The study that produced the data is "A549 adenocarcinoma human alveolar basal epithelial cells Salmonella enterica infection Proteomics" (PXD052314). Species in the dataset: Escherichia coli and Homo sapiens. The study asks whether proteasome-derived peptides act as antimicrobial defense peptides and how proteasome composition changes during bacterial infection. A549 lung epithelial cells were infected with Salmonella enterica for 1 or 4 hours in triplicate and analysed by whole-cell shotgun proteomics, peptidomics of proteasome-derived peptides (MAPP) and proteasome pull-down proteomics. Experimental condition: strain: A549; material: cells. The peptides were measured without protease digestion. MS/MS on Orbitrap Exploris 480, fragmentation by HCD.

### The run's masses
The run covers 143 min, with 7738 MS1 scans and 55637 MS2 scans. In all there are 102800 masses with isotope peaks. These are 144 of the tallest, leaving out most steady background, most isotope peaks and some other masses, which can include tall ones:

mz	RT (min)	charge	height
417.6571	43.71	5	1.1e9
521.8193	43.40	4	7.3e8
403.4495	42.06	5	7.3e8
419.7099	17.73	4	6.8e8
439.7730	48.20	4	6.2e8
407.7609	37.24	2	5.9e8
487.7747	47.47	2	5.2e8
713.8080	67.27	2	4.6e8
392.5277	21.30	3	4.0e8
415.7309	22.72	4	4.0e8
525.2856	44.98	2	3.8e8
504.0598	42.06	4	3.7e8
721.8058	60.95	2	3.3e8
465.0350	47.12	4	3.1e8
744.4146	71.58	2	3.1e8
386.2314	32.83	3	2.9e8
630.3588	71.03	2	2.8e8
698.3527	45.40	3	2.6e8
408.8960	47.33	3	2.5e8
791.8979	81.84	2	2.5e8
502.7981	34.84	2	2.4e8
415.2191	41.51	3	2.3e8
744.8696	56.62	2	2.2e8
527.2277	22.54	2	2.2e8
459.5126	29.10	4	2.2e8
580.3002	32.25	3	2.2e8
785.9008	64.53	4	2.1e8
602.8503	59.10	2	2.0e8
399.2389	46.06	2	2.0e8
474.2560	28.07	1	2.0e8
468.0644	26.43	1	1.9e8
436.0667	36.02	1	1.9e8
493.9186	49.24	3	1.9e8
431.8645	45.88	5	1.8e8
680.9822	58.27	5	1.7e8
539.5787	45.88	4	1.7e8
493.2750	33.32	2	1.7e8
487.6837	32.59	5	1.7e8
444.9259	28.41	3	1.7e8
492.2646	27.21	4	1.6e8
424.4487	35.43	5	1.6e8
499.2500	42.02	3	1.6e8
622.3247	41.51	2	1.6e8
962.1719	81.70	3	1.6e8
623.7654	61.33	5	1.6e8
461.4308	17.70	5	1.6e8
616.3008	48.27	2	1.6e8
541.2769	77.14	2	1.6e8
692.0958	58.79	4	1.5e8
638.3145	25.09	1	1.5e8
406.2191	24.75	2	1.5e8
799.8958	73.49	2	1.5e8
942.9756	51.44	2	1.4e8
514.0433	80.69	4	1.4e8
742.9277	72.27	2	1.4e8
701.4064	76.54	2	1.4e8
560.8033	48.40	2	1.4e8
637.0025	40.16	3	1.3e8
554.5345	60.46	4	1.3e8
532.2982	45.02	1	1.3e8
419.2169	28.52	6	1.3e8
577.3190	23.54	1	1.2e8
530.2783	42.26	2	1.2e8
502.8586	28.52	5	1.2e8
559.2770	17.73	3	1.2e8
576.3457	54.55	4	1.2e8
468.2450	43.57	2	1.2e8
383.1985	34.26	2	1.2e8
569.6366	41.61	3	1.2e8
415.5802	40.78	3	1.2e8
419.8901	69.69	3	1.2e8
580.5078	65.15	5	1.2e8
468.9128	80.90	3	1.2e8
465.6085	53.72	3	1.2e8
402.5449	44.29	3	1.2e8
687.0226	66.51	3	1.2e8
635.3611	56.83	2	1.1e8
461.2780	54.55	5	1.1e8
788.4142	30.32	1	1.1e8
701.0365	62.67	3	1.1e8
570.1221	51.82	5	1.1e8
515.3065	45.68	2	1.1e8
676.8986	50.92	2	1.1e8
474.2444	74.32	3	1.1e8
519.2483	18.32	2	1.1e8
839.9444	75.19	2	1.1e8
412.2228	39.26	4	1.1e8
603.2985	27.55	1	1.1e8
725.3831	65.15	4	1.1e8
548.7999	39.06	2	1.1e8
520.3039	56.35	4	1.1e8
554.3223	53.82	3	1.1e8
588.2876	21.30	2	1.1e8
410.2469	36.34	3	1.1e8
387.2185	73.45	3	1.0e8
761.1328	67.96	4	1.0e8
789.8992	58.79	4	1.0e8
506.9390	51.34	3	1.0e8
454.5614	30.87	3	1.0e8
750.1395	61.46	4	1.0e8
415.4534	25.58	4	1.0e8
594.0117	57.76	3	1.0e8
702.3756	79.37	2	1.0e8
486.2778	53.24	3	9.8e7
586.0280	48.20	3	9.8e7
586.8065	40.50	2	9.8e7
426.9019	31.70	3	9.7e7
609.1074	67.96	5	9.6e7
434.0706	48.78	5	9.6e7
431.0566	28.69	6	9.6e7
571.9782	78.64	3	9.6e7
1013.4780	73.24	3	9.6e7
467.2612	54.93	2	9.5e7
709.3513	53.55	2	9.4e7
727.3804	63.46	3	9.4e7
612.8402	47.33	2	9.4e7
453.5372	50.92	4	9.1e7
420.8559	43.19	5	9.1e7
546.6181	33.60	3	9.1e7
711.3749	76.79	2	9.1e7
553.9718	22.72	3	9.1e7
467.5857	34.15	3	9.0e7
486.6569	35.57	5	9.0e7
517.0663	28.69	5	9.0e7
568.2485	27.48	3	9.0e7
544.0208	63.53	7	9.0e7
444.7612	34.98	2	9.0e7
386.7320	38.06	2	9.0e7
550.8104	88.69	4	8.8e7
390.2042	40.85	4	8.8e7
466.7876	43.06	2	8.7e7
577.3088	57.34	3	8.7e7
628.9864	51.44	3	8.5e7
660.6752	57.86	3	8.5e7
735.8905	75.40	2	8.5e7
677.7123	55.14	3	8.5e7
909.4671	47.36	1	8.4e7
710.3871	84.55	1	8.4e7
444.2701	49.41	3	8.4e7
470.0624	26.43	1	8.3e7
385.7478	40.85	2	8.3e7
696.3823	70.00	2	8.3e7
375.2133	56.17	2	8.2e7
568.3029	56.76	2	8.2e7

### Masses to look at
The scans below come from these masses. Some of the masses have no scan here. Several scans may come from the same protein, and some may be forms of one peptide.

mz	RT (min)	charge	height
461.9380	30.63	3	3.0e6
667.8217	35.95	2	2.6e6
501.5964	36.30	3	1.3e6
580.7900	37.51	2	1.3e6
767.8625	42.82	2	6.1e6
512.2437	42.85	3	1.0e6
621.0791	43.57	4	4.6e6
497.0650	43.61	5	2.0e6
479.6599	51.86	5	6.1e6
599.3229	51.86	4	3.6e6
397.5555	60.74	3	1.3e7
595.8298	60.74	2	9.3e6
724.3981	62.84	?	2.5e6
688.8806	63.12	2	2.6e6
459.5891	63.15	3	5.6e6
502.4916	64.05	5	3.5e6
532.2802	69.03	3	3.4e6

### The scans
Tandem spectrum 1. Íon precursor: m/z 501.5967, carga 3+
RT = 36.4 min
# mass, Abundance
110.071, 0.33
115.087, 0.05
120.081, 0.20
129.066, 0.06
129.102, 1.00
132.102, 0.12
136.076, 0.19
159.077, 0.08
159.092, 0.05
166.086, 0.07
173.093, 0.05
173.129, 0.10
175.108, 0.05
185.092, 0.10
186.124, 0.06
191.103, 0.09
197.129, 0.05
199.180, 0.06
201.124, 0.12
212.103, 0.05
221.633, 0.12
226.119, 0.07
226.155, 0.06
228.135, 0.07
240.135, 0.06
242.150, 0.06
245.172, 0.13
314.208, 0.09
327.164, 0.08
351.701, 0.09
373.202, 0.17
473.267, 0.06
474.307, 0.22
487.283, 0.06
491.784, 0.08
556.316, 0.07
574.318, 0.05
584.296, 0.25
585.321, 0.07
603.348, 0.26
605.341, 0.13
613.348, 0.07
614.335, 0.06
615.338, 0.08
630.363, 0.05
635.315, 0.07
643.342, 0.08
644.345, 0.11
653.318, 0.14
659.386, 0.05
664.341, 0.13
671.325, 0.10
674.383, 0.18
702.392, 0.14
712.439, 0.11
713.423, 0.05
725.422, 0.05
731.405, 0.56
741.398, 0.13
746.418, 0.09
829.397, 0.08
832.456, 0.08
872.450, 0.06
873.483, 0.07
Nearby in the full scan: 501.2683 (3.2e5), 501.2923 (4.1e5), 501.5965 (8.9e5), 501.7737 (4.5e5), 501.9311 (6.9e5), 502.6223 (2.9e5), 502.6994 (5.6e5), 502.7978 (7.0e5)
Sequence: RLCPNSTGAEIRSV [99%]
Protein: 26S proteasome regulatory subunit 7 (PSMC2, P35998)
Assigned peaks: b6-H2O++ at 327.164 | b3 at 373.202 | y4 at 474.307 | b5 at 584.296 | y5 at 603.348 | b6-H2O at 653.318 | b6 at 671.325 | y6 at 674.383 | y7 at 731.405 | b8 at 829.397 | y8 at 832.456

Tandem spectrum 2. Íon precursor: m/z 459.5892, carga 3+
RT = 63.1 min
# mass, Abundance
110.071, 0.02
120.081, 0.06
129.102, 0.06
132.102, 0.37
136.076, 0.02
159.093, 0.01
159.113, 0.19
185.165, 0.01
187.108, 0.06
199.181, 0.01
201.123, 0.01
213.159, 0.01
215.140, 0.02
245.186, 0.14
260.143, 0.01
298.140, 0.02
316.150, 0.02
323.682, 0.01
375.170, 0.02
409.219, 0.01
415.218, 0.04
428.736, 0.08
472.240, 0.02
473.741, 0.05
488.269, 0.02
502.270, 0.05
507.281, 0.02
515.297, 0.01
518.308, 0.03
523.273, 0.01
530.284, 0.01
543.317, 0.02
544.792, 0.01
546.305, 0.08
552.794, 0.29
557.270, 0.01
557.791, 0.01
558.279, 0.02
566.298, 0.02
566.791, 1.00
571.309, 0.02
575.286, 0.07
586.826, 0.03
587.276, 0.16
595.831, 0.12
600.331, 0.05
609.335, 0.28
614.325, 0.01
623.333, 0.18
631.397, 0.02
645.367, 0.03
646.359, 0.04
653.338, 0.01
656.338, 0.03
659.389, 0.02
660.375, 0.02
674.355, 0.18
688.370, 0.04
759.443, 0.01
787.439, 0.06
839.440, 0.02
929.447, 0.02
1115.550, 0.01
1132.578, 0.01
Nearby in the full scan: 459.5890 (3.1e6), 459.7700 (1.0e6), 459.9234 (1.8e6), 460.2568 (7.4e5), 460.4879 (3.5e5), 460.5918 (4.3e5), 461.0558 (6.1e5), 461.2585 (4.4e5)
Sequence: SVERDIRFELL [99%]
Protein: 26S proteasome regulatory subunit 7 (PSMC2, P35998)
Assigned peaks: imm. F at 120.081 | y1 at 132.102 | a2 at 159.113 | b2 at 187.108 | y2 at 245.186 | b3-H2O at 298.140 | b3 at 316.150 | b7++ at 428.736 | b8++ at 502.270 | int(IRFE) at 546.305 | b9-H2O++ at 557.791 | b9-NH3++ at 558.279 | b9++ at 566.791 | y9-H2O++ at 586.826 | b5 at 587.276 | y9++ at 595.831 | b10-H2O++ at 614.325 | b10++ at 623.333 | y10++ at 645.367 | y5-H2O at 659.389 | y5-NH3 at 660.375 | b7-NH3 at 839.440 | b9-NH3 at 1115.550 | b9 at 1132.578

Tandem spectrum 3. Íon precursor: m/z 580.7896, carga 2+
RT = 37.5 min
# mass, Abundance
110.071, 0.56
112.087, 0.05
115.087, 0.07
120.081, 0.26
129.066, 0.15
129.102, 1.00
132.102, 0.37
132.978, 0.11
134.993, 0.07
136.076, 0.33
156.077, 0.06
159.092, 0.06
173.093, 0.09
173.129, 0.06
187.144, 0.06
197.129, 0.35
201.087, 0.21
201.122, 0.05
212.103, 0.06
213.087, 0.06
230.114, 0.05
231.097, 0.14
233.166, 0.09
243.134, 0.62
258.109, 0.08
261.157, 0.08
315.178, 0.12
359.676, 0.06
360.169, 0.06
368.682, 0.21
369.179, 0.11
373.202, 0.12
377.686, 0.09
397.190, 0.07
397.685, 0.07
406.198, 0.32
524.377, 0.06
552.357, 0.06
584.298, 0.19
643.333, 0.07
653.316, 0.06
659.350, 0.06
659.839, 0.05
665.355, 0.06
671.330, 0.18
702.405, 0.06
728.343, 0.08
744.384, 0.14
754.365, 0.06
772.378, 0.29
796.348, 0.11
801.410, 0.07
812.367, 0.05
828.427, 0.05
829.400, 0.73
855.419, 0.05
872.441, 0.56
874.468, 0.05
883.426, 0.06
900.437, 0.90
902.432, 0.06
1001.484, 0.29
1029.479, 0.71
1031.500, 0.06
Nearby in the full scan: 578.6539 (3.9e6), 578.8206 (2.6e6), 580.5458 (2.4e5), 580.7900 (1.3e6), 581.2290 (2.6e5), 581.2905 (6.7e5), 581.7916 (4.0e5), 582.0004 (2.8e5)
Compared with scan 1, the neutral mass is about 342.20 Da lighter. The peaks in common include scan 1's b3, b5, b6 and b8. Shifted by that mass: that scan's y4 to 132.102 (y1 here).
Sequence: RLCPNSTGAEI [98%]
Protein: 26S proteasome regulatory subunit 7 (PSMC2, P35998)
Assigned peaks: imm. R-NH3 at 112.087 | int(GA) at 129.066 | y1 at 132.102 | int(AE-CO) at 173.093 | int(AE) at 201.087 | int(PN) at 212.103 | int(TGA) at 230.114 | y2-H2O at 243.134 | int(GAE) at 258.109 | b3 at 373.202 | b7-H2O++ at 377.686 | b8-H2O++ at 406.198 | b5 at 584.298 | a6 at 643.333 | b6-H2O at 653.316 | b6 at 671.330 | a7 at 744.384 | b7-H2O at 754.365 | b7 at 772.378 | a8 at 801.410 | b8-NH3 at 812.367 | b8 at 829.400 | a9 at 872.441 | b9 at 900.437 | a10 at 1001.484 | b10 at 1029.479

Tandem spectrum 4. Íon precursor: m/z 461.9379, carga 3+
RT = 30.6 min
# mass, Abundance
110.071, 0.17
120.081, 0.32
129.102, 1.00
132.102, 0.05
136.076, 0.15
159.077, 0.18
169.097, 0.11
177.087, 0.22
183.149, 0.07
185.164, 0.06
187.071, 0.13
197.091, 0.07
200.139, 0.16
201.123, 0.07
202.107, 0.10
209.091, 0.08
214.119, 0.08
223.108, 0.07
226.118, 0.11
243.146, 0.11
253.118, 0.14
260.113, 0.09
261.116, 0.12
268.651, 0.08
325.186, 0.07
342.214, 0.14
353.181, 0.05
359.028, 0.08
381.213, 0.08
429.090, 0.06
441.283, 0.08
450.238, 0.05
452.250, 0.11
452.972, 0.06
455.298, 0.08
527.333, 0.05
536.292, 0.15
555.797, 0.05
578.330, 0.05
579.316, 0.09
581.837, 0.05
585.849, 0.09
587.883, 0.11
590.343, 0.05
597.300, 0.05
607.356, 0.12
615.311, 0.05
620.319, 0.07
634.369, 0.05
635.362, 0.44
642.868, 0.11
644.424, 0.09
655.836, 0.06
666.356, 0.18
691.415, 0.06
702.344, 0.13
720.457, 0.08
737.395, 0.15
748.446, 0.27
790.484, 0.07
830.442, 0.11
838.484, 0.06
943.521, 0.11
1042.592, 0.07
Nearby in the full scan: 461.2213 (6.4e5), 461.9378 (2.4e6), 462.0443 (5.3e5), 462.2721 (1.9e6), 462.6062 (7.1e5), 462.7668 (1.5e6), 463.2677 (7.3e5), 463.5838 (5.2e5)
Sequence: VNKVIKSYAKFS [99%]
Protein: 26S proteasome regulatory subunit 7 (PSMC2, P35998)
Assigned peaks: imm. F at 120.081 | imm. Y at 136.076 | b2-NH3 at 197.091 | b2 at 214.119 | y2 at 253.118 | b3-NH3 at 325.186 | b3 at 342.214 | y3 at 381.213 | b4 at 441.283 | int(KSYA) at 450.238 | y4 at 452.250 | int(NKVI) at 455.298 | y10++ at 585.849 | y5-H2O at 597.300 | y5 at 615.311 | y11++ at 642.868 | y6 at 702.344 | y7 at 830.442 | y8 at 943.521 | y9 at 1042.592

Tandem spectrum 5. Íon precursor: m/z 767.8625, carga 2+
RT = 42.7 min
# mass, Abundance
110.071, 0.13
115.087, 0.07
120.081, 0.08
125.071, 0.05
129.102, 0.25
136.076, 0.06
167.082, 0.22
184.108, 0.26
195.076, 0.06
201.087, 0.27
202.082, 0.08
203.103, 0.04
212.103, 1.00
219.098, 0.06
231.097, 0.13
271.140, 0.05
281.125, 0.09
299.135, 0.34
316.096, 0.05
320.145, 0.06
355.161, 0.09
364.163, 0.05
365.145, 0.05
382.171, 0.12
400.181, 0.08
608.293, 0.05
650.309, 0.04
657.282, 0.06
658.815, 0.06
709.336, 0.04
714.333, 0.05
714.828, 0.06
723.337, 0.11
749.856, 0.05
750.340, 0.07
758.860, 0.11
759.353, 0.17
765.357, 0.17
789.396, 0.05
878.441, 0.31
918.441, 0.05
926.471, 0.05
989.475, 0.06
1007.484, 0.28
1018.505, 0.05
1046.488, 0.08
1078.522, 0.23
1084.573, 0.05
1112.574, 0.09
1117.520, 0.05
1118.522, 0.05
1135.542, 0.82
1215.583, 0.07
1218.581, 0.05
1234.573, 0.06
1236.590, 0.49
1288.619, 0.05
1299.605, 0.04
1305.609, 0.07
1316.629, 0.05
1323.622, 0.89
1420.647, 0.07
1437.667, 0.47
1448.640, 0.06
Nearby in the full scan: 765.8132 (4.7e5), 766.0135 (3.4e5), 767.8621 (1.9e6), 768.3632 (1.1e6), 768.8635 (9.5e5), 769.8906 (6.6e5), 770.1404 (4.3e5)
Sequence: PNSTGAEIRSVCTEA [99%]
Protein: 26S proteasome regulatory subunit 7 (PSMC2, P35998)
Assigned peaks: a2 at 184.108 | b2-NH3 at 195.076 | y2-H2O at 201.087 | int(NS) at 202.082 | int(TE-CO) at 203.103 | b2 at 212.103 | y2 at 219.098 | int(TE) at 231.097 | a3 at 271.140 | b3-H2O at 281.125 | b3 at 299.135 | y3 at 320.145 | b4-H2O at 382.171 | b4 at 400.181 | b12++ at 608.293 | b13-NH3++ at 650.309 | b7 at 657.282 | b13++ at 658.815 | b14-H2O++ at 714.333 | b14-NH3++ at 714.828 | b14++ at 723.337 | parent-H2O++ at 758.860 | parent-NH3++ at 759.353 | y7 at 765.357 | y8 at 878.441 | b9 at 926.471 | y9-H2O at 989.475 | y9 at 1007.484 | y10 at 1078.522 | a11 at 1084.573 | b11 at 1112.574 | y11-NH3 at 1118.522 | y11 at 1135.542 | b12 at 1215.583 | y12-H2O at 1218.581 | y12 at 1236.590 | b13-NH3 at 1299.605 | y13-H2O at 1305.609 | b13 at 1316.629 | y13 at 1323.622 | y14-NH3 at 1420.647 | y14 at 1437.667

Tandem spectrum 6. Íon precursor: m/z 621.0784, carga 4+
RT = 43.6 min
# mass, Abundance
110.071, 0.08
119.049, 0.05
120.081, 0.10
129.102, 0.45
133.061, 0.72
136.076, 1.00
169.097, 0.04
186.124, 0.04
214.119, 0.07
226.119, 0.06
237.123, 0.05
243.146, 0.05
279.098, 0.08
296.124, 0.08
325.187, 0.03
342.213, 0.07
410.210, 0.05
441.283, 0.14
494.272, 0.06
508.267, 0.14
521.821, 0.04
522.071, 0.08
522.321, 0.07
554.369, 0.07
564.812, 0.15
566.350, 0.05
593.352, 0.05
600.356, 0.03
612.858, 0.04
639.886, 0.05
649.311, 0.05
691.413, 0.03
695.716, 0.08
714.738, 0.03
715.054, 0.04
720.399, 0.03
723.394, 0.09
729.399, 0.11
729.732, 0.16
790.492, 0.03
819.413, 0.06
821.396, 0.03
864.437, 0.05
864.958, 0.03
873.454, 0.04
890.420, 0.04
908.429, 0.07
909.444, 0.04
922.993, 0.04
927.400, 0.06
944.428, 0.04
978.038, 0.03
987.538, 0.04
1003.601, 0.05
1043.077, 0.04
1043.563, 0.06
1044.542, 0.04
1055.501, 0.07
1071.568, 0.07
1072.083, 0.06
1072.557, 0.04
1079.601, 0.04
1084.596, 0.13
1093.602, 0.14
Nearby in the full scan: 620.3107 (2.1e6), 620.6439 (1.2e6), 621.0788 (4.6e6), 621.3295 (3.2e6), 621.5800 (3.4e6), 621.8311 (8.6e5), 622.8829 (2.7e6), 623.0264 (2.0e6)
Compared with scan 4, this peptide measures about 1097.49 Da heavier. Recurring here: scan 4's b2, b3 and b4.
Sequence: VNKVIKSYAKFSATPRYMTYN [99%]
Protein: 26S proteasome regulatory subunit 7 (PSMC2, P35998)
Assigned peaks: imm. F at 120.081 | y1 at 133.061 | imm. Y at 136.076 | a2 at 186.124 | b2 at 214.119 | int(NK) at 243.146 | y2-NH3 at 279.098 | y2 at 296.124 | b3-NH3 at 325.187 | b3 at 342.213 | b4 at 441.283 | b5 at 554.369 | b10++ at 566.350 | b11++ at 639.886 | int(PRYMT) at 649.311 | b18+++ at 695.716 | b19+++ at 729.399 | b19+++ iso1 at 729.732 | y7-NH3 at 927.400 | y7 at 944.428 | b9 at 1003.601 | b18++ at 1043.077 | b19-H2O++ at 1084.596 | b19++ at 1093.602

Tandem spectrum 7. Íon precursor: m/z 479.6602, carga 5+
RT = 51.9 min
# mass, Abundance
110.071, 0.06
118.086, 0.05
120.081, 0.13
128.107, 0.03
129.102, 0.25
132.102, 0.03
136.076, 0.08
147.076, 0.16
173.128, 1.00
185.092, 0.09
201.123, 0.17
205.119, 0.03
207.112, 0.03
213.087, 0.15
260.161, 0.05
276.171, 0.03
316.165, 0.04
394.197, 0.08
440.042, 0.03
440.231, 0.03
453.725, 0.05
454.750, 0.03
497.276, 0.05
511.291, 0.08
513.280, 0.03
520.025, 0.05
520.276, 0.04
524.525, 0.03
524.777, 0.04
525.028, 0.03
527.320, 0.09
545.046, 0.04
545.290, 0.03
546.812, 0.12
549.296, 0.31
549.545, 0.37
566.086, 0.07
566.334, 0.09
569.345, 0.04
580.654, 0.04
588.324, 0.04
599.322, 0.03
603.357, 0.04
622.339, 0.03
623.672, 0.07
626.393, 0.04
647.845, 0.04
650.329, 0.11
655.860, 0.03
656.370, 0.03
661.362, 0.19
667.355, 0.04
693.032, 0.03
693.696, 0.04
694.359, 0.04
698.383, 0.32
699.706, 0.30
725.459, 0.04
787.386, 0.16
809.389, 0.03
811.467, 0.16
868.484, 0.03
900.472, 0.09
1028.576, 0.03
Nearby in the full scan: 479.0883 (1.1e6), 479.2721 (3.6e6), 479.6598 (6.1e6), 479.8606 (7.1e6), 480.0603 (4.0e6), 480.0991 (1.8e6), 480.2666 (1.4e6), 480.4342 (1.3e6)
Sequence: SLPDLEGRTHIFKIHARSMSV [99%]
Protein: 26S proteasome regulatory subunit 7 (PSMC2, P35998)
Assigned peaks: imm. H at 110.071 | y1 at 118.086 | imm. F at 120.081 | a2 at 173.128 | int(PD-CO) at 185.092 | b2 at 201.123 | y2 at 205.119 | int(PD) at 213.087 | int(FK) at 276.171 | y7++ at 394.197 | y15+++ at 580.654 | y10++ at 588.324 | parent++++ at 599.322 | y16+++ at 623.672 | y6 at 650.329 | y17+++ at 661.362 | y18+++ at 699.706 | y7 at 787.386 | y8 at 900.472 | y9 at 1028.576

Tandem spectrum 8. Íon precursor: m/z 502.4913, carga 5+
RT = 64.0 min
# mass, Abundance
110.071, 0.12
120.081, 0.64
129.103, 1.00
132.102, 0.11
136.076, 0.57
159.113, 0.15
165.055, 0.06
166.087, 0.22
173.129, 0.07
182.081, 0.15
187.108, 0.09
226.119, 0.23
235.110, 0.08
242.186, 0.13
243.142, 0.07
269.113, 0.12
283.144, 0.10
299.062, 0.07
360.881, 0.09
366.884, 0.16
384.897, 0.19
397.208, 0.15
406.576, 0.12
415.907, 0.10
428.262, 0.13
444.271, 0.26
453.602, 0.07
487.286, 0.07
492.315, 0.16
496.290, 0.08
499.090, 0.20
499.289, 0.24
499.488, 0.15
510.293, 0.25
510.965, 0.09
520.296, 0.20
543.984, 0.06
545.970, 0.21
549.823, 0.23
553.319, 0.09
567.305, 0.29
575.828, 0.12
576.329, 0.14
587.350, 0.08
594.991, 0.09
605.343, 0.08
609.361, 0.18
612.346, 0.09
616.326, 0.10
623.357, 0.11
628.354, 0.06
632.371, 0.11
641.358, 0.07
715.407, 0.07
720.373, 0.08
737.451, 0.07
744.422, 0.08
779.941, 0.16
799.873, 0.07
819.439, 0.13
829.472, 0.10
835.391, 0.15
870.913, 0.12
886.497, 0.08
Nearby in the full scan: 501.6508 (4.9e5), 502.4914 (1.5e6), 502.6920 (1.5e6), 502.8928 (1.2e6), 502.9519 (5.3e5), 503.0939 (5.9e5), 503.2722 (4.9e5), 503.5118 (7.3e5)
Sequence: RRKIATEKDFLEAVNKVIKSY [99%]
Protein: 26S proteasome regulatory subunit 7 (PSMC2, P35998)
Assigned peaks: imm. F at 120.081 | imm. Y at 136.076 | y1 at 182.081 | int(KI) at 242.186 | y2 at 269.113 | b9+++ at 366.884 | y3 at 397.208 | b10+++ at 415.907 | b7++ at 428.262 | b11+++ at 453.602 | parent-NH3^5 at 499.090 | parent-NH3^5 iso1 at 499.289 | parent-NH3^5 iso2 at 499.488 | y4 at 510.293 | b13+++ at 520.296 | b9++ at 549.823 | b14+++ at 553.319 | y10++ at 575.828 | y10++ iso1 at 576.329 | y15+++ at 594.991 | y5 at 609.361 | b10++ at 623.357 | y11++ at 632.371 | y6 at 737.451 | b12++ at 744.422 | b13++ at 779.941 | b14++ at 829.472 | b15++ at 886.497

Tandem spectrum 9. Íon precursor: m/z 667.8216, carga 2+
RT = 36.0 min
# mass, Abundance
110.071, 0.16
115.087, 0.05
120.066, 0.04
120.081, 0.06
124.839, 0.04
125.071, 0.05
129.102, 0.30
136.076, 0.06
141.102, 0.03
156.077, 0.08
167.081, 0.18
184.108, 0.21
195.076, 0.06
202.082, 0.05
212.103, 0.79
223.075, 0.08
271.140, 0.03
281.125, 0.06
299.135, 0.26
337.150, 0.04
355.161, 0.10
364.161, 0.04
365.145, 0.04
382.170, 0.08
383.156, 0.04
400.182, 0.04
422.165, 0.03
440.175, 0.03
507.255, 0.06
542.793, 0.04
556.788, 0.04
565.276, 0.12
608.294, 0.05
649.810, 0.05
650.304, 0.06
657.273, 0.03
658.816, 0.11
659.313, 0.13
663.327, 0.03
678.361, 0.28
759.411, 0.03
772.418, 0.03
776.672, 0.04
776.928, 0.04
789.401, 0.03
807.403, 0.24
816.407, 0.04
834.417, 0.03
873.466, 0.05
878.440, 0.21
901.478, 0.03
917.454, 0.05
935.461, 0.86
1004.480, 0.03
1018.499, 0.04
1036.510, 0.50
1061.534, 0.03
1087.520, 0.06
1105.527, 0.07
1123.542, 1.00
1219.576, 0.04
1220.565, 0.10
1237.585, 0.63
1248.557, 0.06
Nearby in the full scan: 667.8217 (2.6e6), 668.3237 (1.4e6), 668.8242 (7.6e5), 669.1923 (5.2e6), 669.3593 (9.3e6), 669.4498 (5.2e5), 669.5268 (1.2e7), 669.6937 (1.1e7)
Compared with scan 5, the neutral mass is about 200.08 Da lighter. Recurring here: scan 5's b2, b3, b4 and b12++. Shifted by that mass: that scan's y3 to 120.066 (y1 here), y7 to 565.276 (y5 here), y8 to 678.361 (y6 here), y9 to 807.403 (y7 here), y10 to 878.440 (y8 here).
Sequence: PNSTGAEIRSVCT [99%]
Protein: 26S proteasome regulatory subunit 7 (PSMC2, P35998)
Assigned peaks: y1 at 120.066 | a2 at 184.108 | b2-NH3 at 195.076 | int(NS) at 202.082 | b2 at 212.103 | y2 at 223.075 | a3 at 271.140 | b3-H2O at 281.125 | b3 at 299.135 | b4-H2O at 382.170 | b4-NH3 at 383.156 | b4 at 400.182 | b5-NH3 at 440.175 | b10++ at 507.255 | b11++ at 556.788 | y5 at 565.276 | b12++ at 608.294 | parent-H2O++ at 658.816 | parent-NH3++ at 659.313 | y6 at 678.361 | y7 at 807.403 | y8 at 878.440 | y9-H2O at 917.454 | y9 at 935.461 | y10-H2O at 1018.499 | y10 at 1036.510 | y11-H2O at 1105.527 | y11 at 1123.542 | y12-H2O at 1219.576 | y12-NH3 at 1220.565 | y12 at 1237.585

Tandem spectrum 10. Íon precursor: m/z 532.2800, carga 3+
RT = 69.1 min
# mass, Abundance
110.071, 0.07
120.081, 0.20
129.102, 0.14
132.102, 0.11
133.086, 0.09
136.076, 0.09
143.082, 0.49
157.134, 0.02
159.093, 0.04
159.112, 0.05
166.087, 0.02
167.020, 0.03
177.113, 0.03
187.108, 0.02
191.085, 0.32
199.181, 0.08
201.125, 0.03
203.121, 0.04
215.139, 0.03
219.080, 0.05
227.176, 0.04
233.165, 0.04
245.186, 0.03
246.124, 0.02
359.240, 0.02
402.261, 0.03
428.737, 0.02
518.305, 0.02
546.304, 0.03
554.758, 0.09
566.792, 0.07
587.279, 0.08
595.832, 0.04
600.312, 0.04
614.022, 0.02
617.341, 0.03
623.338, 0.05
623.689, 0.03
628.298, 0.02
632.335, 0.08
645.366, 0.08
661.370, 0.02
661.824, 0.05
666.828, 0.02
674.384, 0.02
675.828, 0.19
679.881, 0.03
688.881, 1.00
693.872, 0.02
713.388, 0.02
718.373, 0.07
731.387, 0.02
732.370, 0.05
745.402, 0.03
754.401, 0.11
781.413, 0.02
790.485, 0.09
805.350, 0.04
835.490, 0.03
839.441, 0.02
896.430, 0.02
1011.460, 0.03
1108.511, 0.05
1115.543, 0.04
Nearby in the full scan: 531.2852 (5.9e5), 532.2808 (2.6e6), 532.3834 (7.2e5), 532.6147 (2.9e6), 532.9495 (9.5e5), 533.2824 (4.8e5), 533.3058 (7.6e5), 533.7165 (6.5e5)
Relative to scan 2, the neutral mass is about 218.07 Da heavier. Recurring here: that scan's y1, y2, y9++ and y10++. Shifted by that mass, divided by the ion's charge: that scan's b5 to 805.350 (b7 here), b9++ to 675.828 (b11++ here), b10++ to 732.370 (b12++ here).
Sequence: SMSVERDIRFELL [99%]
Protein: 26S proteasome regulatory subunit 7 (PSMC2, P35998)
Assigned peaks: imm. F at 120.081 | y1 at 132.102 | int(SV-CO) at 159.112 | int(SV) at 187.108 | a2 at 191.085 | b2 at 219.080 | y2-H2O at 227.176 | y2 at 245.186 | int(IRFE) at 546.304 | y9++ at 595.832 | y10++ at 645.366 | b11-H2O++ at 666.828 | b11++ at 675.828 | y11-H2O++ at 679.881 | y11++ at 688.881 | b12++ at 732.370 | y12-H2O++ at 745.402 | y12++ at 754.401 | y6 at 790.485 | b7 at 805.350

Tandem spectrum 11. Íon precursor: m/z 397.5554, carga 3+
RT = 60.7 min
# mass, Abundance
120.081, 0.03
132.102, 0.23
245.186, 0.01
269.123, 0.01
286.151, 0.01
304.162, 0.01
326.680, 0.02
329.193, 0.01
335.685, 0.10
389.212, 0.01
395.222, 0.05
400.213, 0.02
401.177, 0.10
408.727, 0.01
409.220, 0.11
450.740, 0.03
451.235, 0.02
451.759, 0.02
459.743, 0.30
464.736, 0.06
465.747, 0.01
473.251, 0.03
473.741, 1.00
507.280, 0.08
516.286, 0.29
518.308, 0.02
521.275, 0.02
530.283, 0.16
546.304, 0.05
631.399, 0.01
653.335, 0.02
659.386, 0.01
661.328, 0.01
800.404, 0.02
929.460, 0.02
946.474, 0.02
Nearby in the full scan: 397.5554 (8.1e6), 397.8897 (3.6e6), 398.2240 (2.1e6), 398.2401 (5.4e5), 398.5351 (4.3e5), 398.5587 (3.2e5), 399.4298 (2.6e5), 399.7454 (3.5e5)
Relative to scan 2, this peptide measures about 186.10 Da lighter. Shared peaks include scan 2's y1 and y2. Moved by the same mass, divided by the ion's charge: that scan's b5 to 401.177 (b3 here), b7++ to 335.685 (b5++ here), b8++ to 409.220 (b6++ here), b9 to 946.474 (b7 here), b9++ to 473.741 (b7++ here).
Sequence: ERDIRFELL [99%]
Protein: 26S proteasome regulatory subunit 7 (PSMC2, P35998)
Assigned peaks: imm. F at 120.081 | y1 at 132.102 | y2 at 245.186 | b2-NH3 at 269.123 | b2 at 286.151 | b5-H2O++ at 326.680 | b5++ at 335.685 | b6-H2O++ at 400.213 | b3 at 401.177 | b6++ at 409.220 | b7-H2O++ at 464.736 | b7++ at 473.741 | b8-H2O++ at 521.275 | b8++ at 530.283 | int(IRFE) at 546.304 | b5-NH3 at 653.335 | y5-H2O at 659.386 | b6-NH3 at 800.404 | b7 at 946.474

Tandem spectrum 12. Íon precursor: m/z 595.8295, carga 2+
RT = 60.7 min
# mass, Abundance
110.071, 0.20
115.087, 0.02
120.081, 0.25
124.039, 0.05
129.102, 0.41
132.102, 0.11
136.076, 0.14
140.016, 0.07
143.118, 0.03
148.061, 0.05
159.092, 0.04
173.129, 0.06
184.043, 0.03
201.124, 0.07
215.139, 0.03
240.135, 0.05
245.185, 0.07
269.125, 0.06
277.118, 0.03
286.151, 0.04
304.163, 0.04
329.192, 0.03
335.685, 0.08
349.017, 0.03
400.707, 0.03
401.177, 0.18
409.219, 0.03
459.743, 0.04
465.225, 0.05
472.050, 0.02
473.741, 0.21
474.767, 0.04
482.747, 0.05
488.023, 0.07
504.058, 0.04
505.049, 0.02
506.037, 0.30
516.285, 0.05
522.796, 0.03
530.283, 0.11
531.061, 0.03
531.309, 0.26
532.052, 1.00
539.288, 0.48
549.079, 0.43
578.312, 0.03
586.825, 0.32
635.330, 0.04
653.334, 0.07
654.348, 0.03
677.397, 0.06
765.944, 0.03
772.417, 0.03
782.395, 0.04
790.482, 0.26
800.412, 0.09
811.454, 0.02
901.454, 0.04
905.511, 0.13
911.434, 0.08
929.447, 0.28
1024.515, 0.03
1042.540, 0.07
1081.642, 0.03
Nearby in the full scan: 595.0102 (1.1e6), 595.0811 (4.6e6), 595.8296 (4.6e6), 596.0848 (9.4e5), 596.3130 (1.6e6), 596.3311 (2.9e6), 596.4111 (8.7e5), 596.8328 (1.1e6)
The same neutral mass as scan 11, at another charge and at about the same time. The peaks in common include scan 11's b2, b3, b5++, b6++, b7++, b8++, y1 and y2.
Sequence: ERDIRFELL [99%]
Protein: 26S proteasome regulatory subunit 7 (PSMC2, P35998)
Assigned peaks: imm. F at 120.081 | y1 at 132.102 | y2 at 245.185 | b2-NH3 at 269.125 | b2 at 286.151 | b5++ at 335.685 | b6-NH3++ at 400.707 | b3 at 401.177 | b6++ at 409.219 | b7-NH3++ at 465.225 | b7++ at 473.741 | y8-NH3++ at 522.796 | b8++ at 530.283 | y8++ at 531.309 | parent-H2O++ at 586.825 | b5-NH3 at 653.334 | y5 at 677.397 | y6 at 790.482 | b6-NH3 at 800.412 | y7 at 905.511 | b7-NH3 at 929.447 | b8-NH3 at 1042.540

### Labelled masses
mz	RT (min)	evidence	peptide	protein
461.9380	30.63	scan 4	VNKVIKSYAKFS	PSMC2
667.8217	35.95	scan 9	PNSTGAEIRSVCT	PSMC2
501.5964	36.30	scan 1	RLCPNSTGAEIRSV	PSMC2
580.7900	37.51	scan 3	RLCPNSTGAEI	PSMC2
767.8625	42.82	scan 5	PNSTGAEIRSVCTEA	PSMC2
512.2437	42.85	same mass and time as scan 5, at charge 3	PNSTGAEIRSVCTEA	PSMC2
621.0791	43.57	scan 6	VNKVIKSYAKFSATPRYMTYN	PSMC2
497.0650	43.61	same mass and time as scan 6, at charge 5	VNKVIKSYAKFSATPRYMTYN	PSMC2
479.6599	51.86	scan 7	SLPDLEGRTHIFKIHARSMSV	PSMC2
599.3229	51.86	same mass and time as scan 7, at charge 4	SLPDLEGRTHIFKIHARSMSV	PSMC2
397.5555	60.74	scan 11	ERDIRFELL	PSMC2
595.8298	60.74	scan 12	ERDIRFELL	PSMC2
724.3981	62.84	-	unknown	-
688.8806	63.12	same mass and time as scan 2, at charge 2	SVERDIRFELL	PSMC2
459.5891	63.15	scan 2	SVERDIRFELL	PSMC2
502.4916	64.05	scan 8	RRKIATEKDFLEAVNKVIKSY	PSMC2
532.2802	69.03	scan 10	SMSVERDIRFELL	PSMC2

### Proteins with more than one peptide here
- Scans 1, 2, 3, 4, 5, 6, 7, 8, 9, 10, 11 and 12: 11 peptides of 26S proteasome regulatory subunit 7 (PSMC2, P35998). These scans cover residues 344-373, 375-392 and 400-433 of its 433 residues.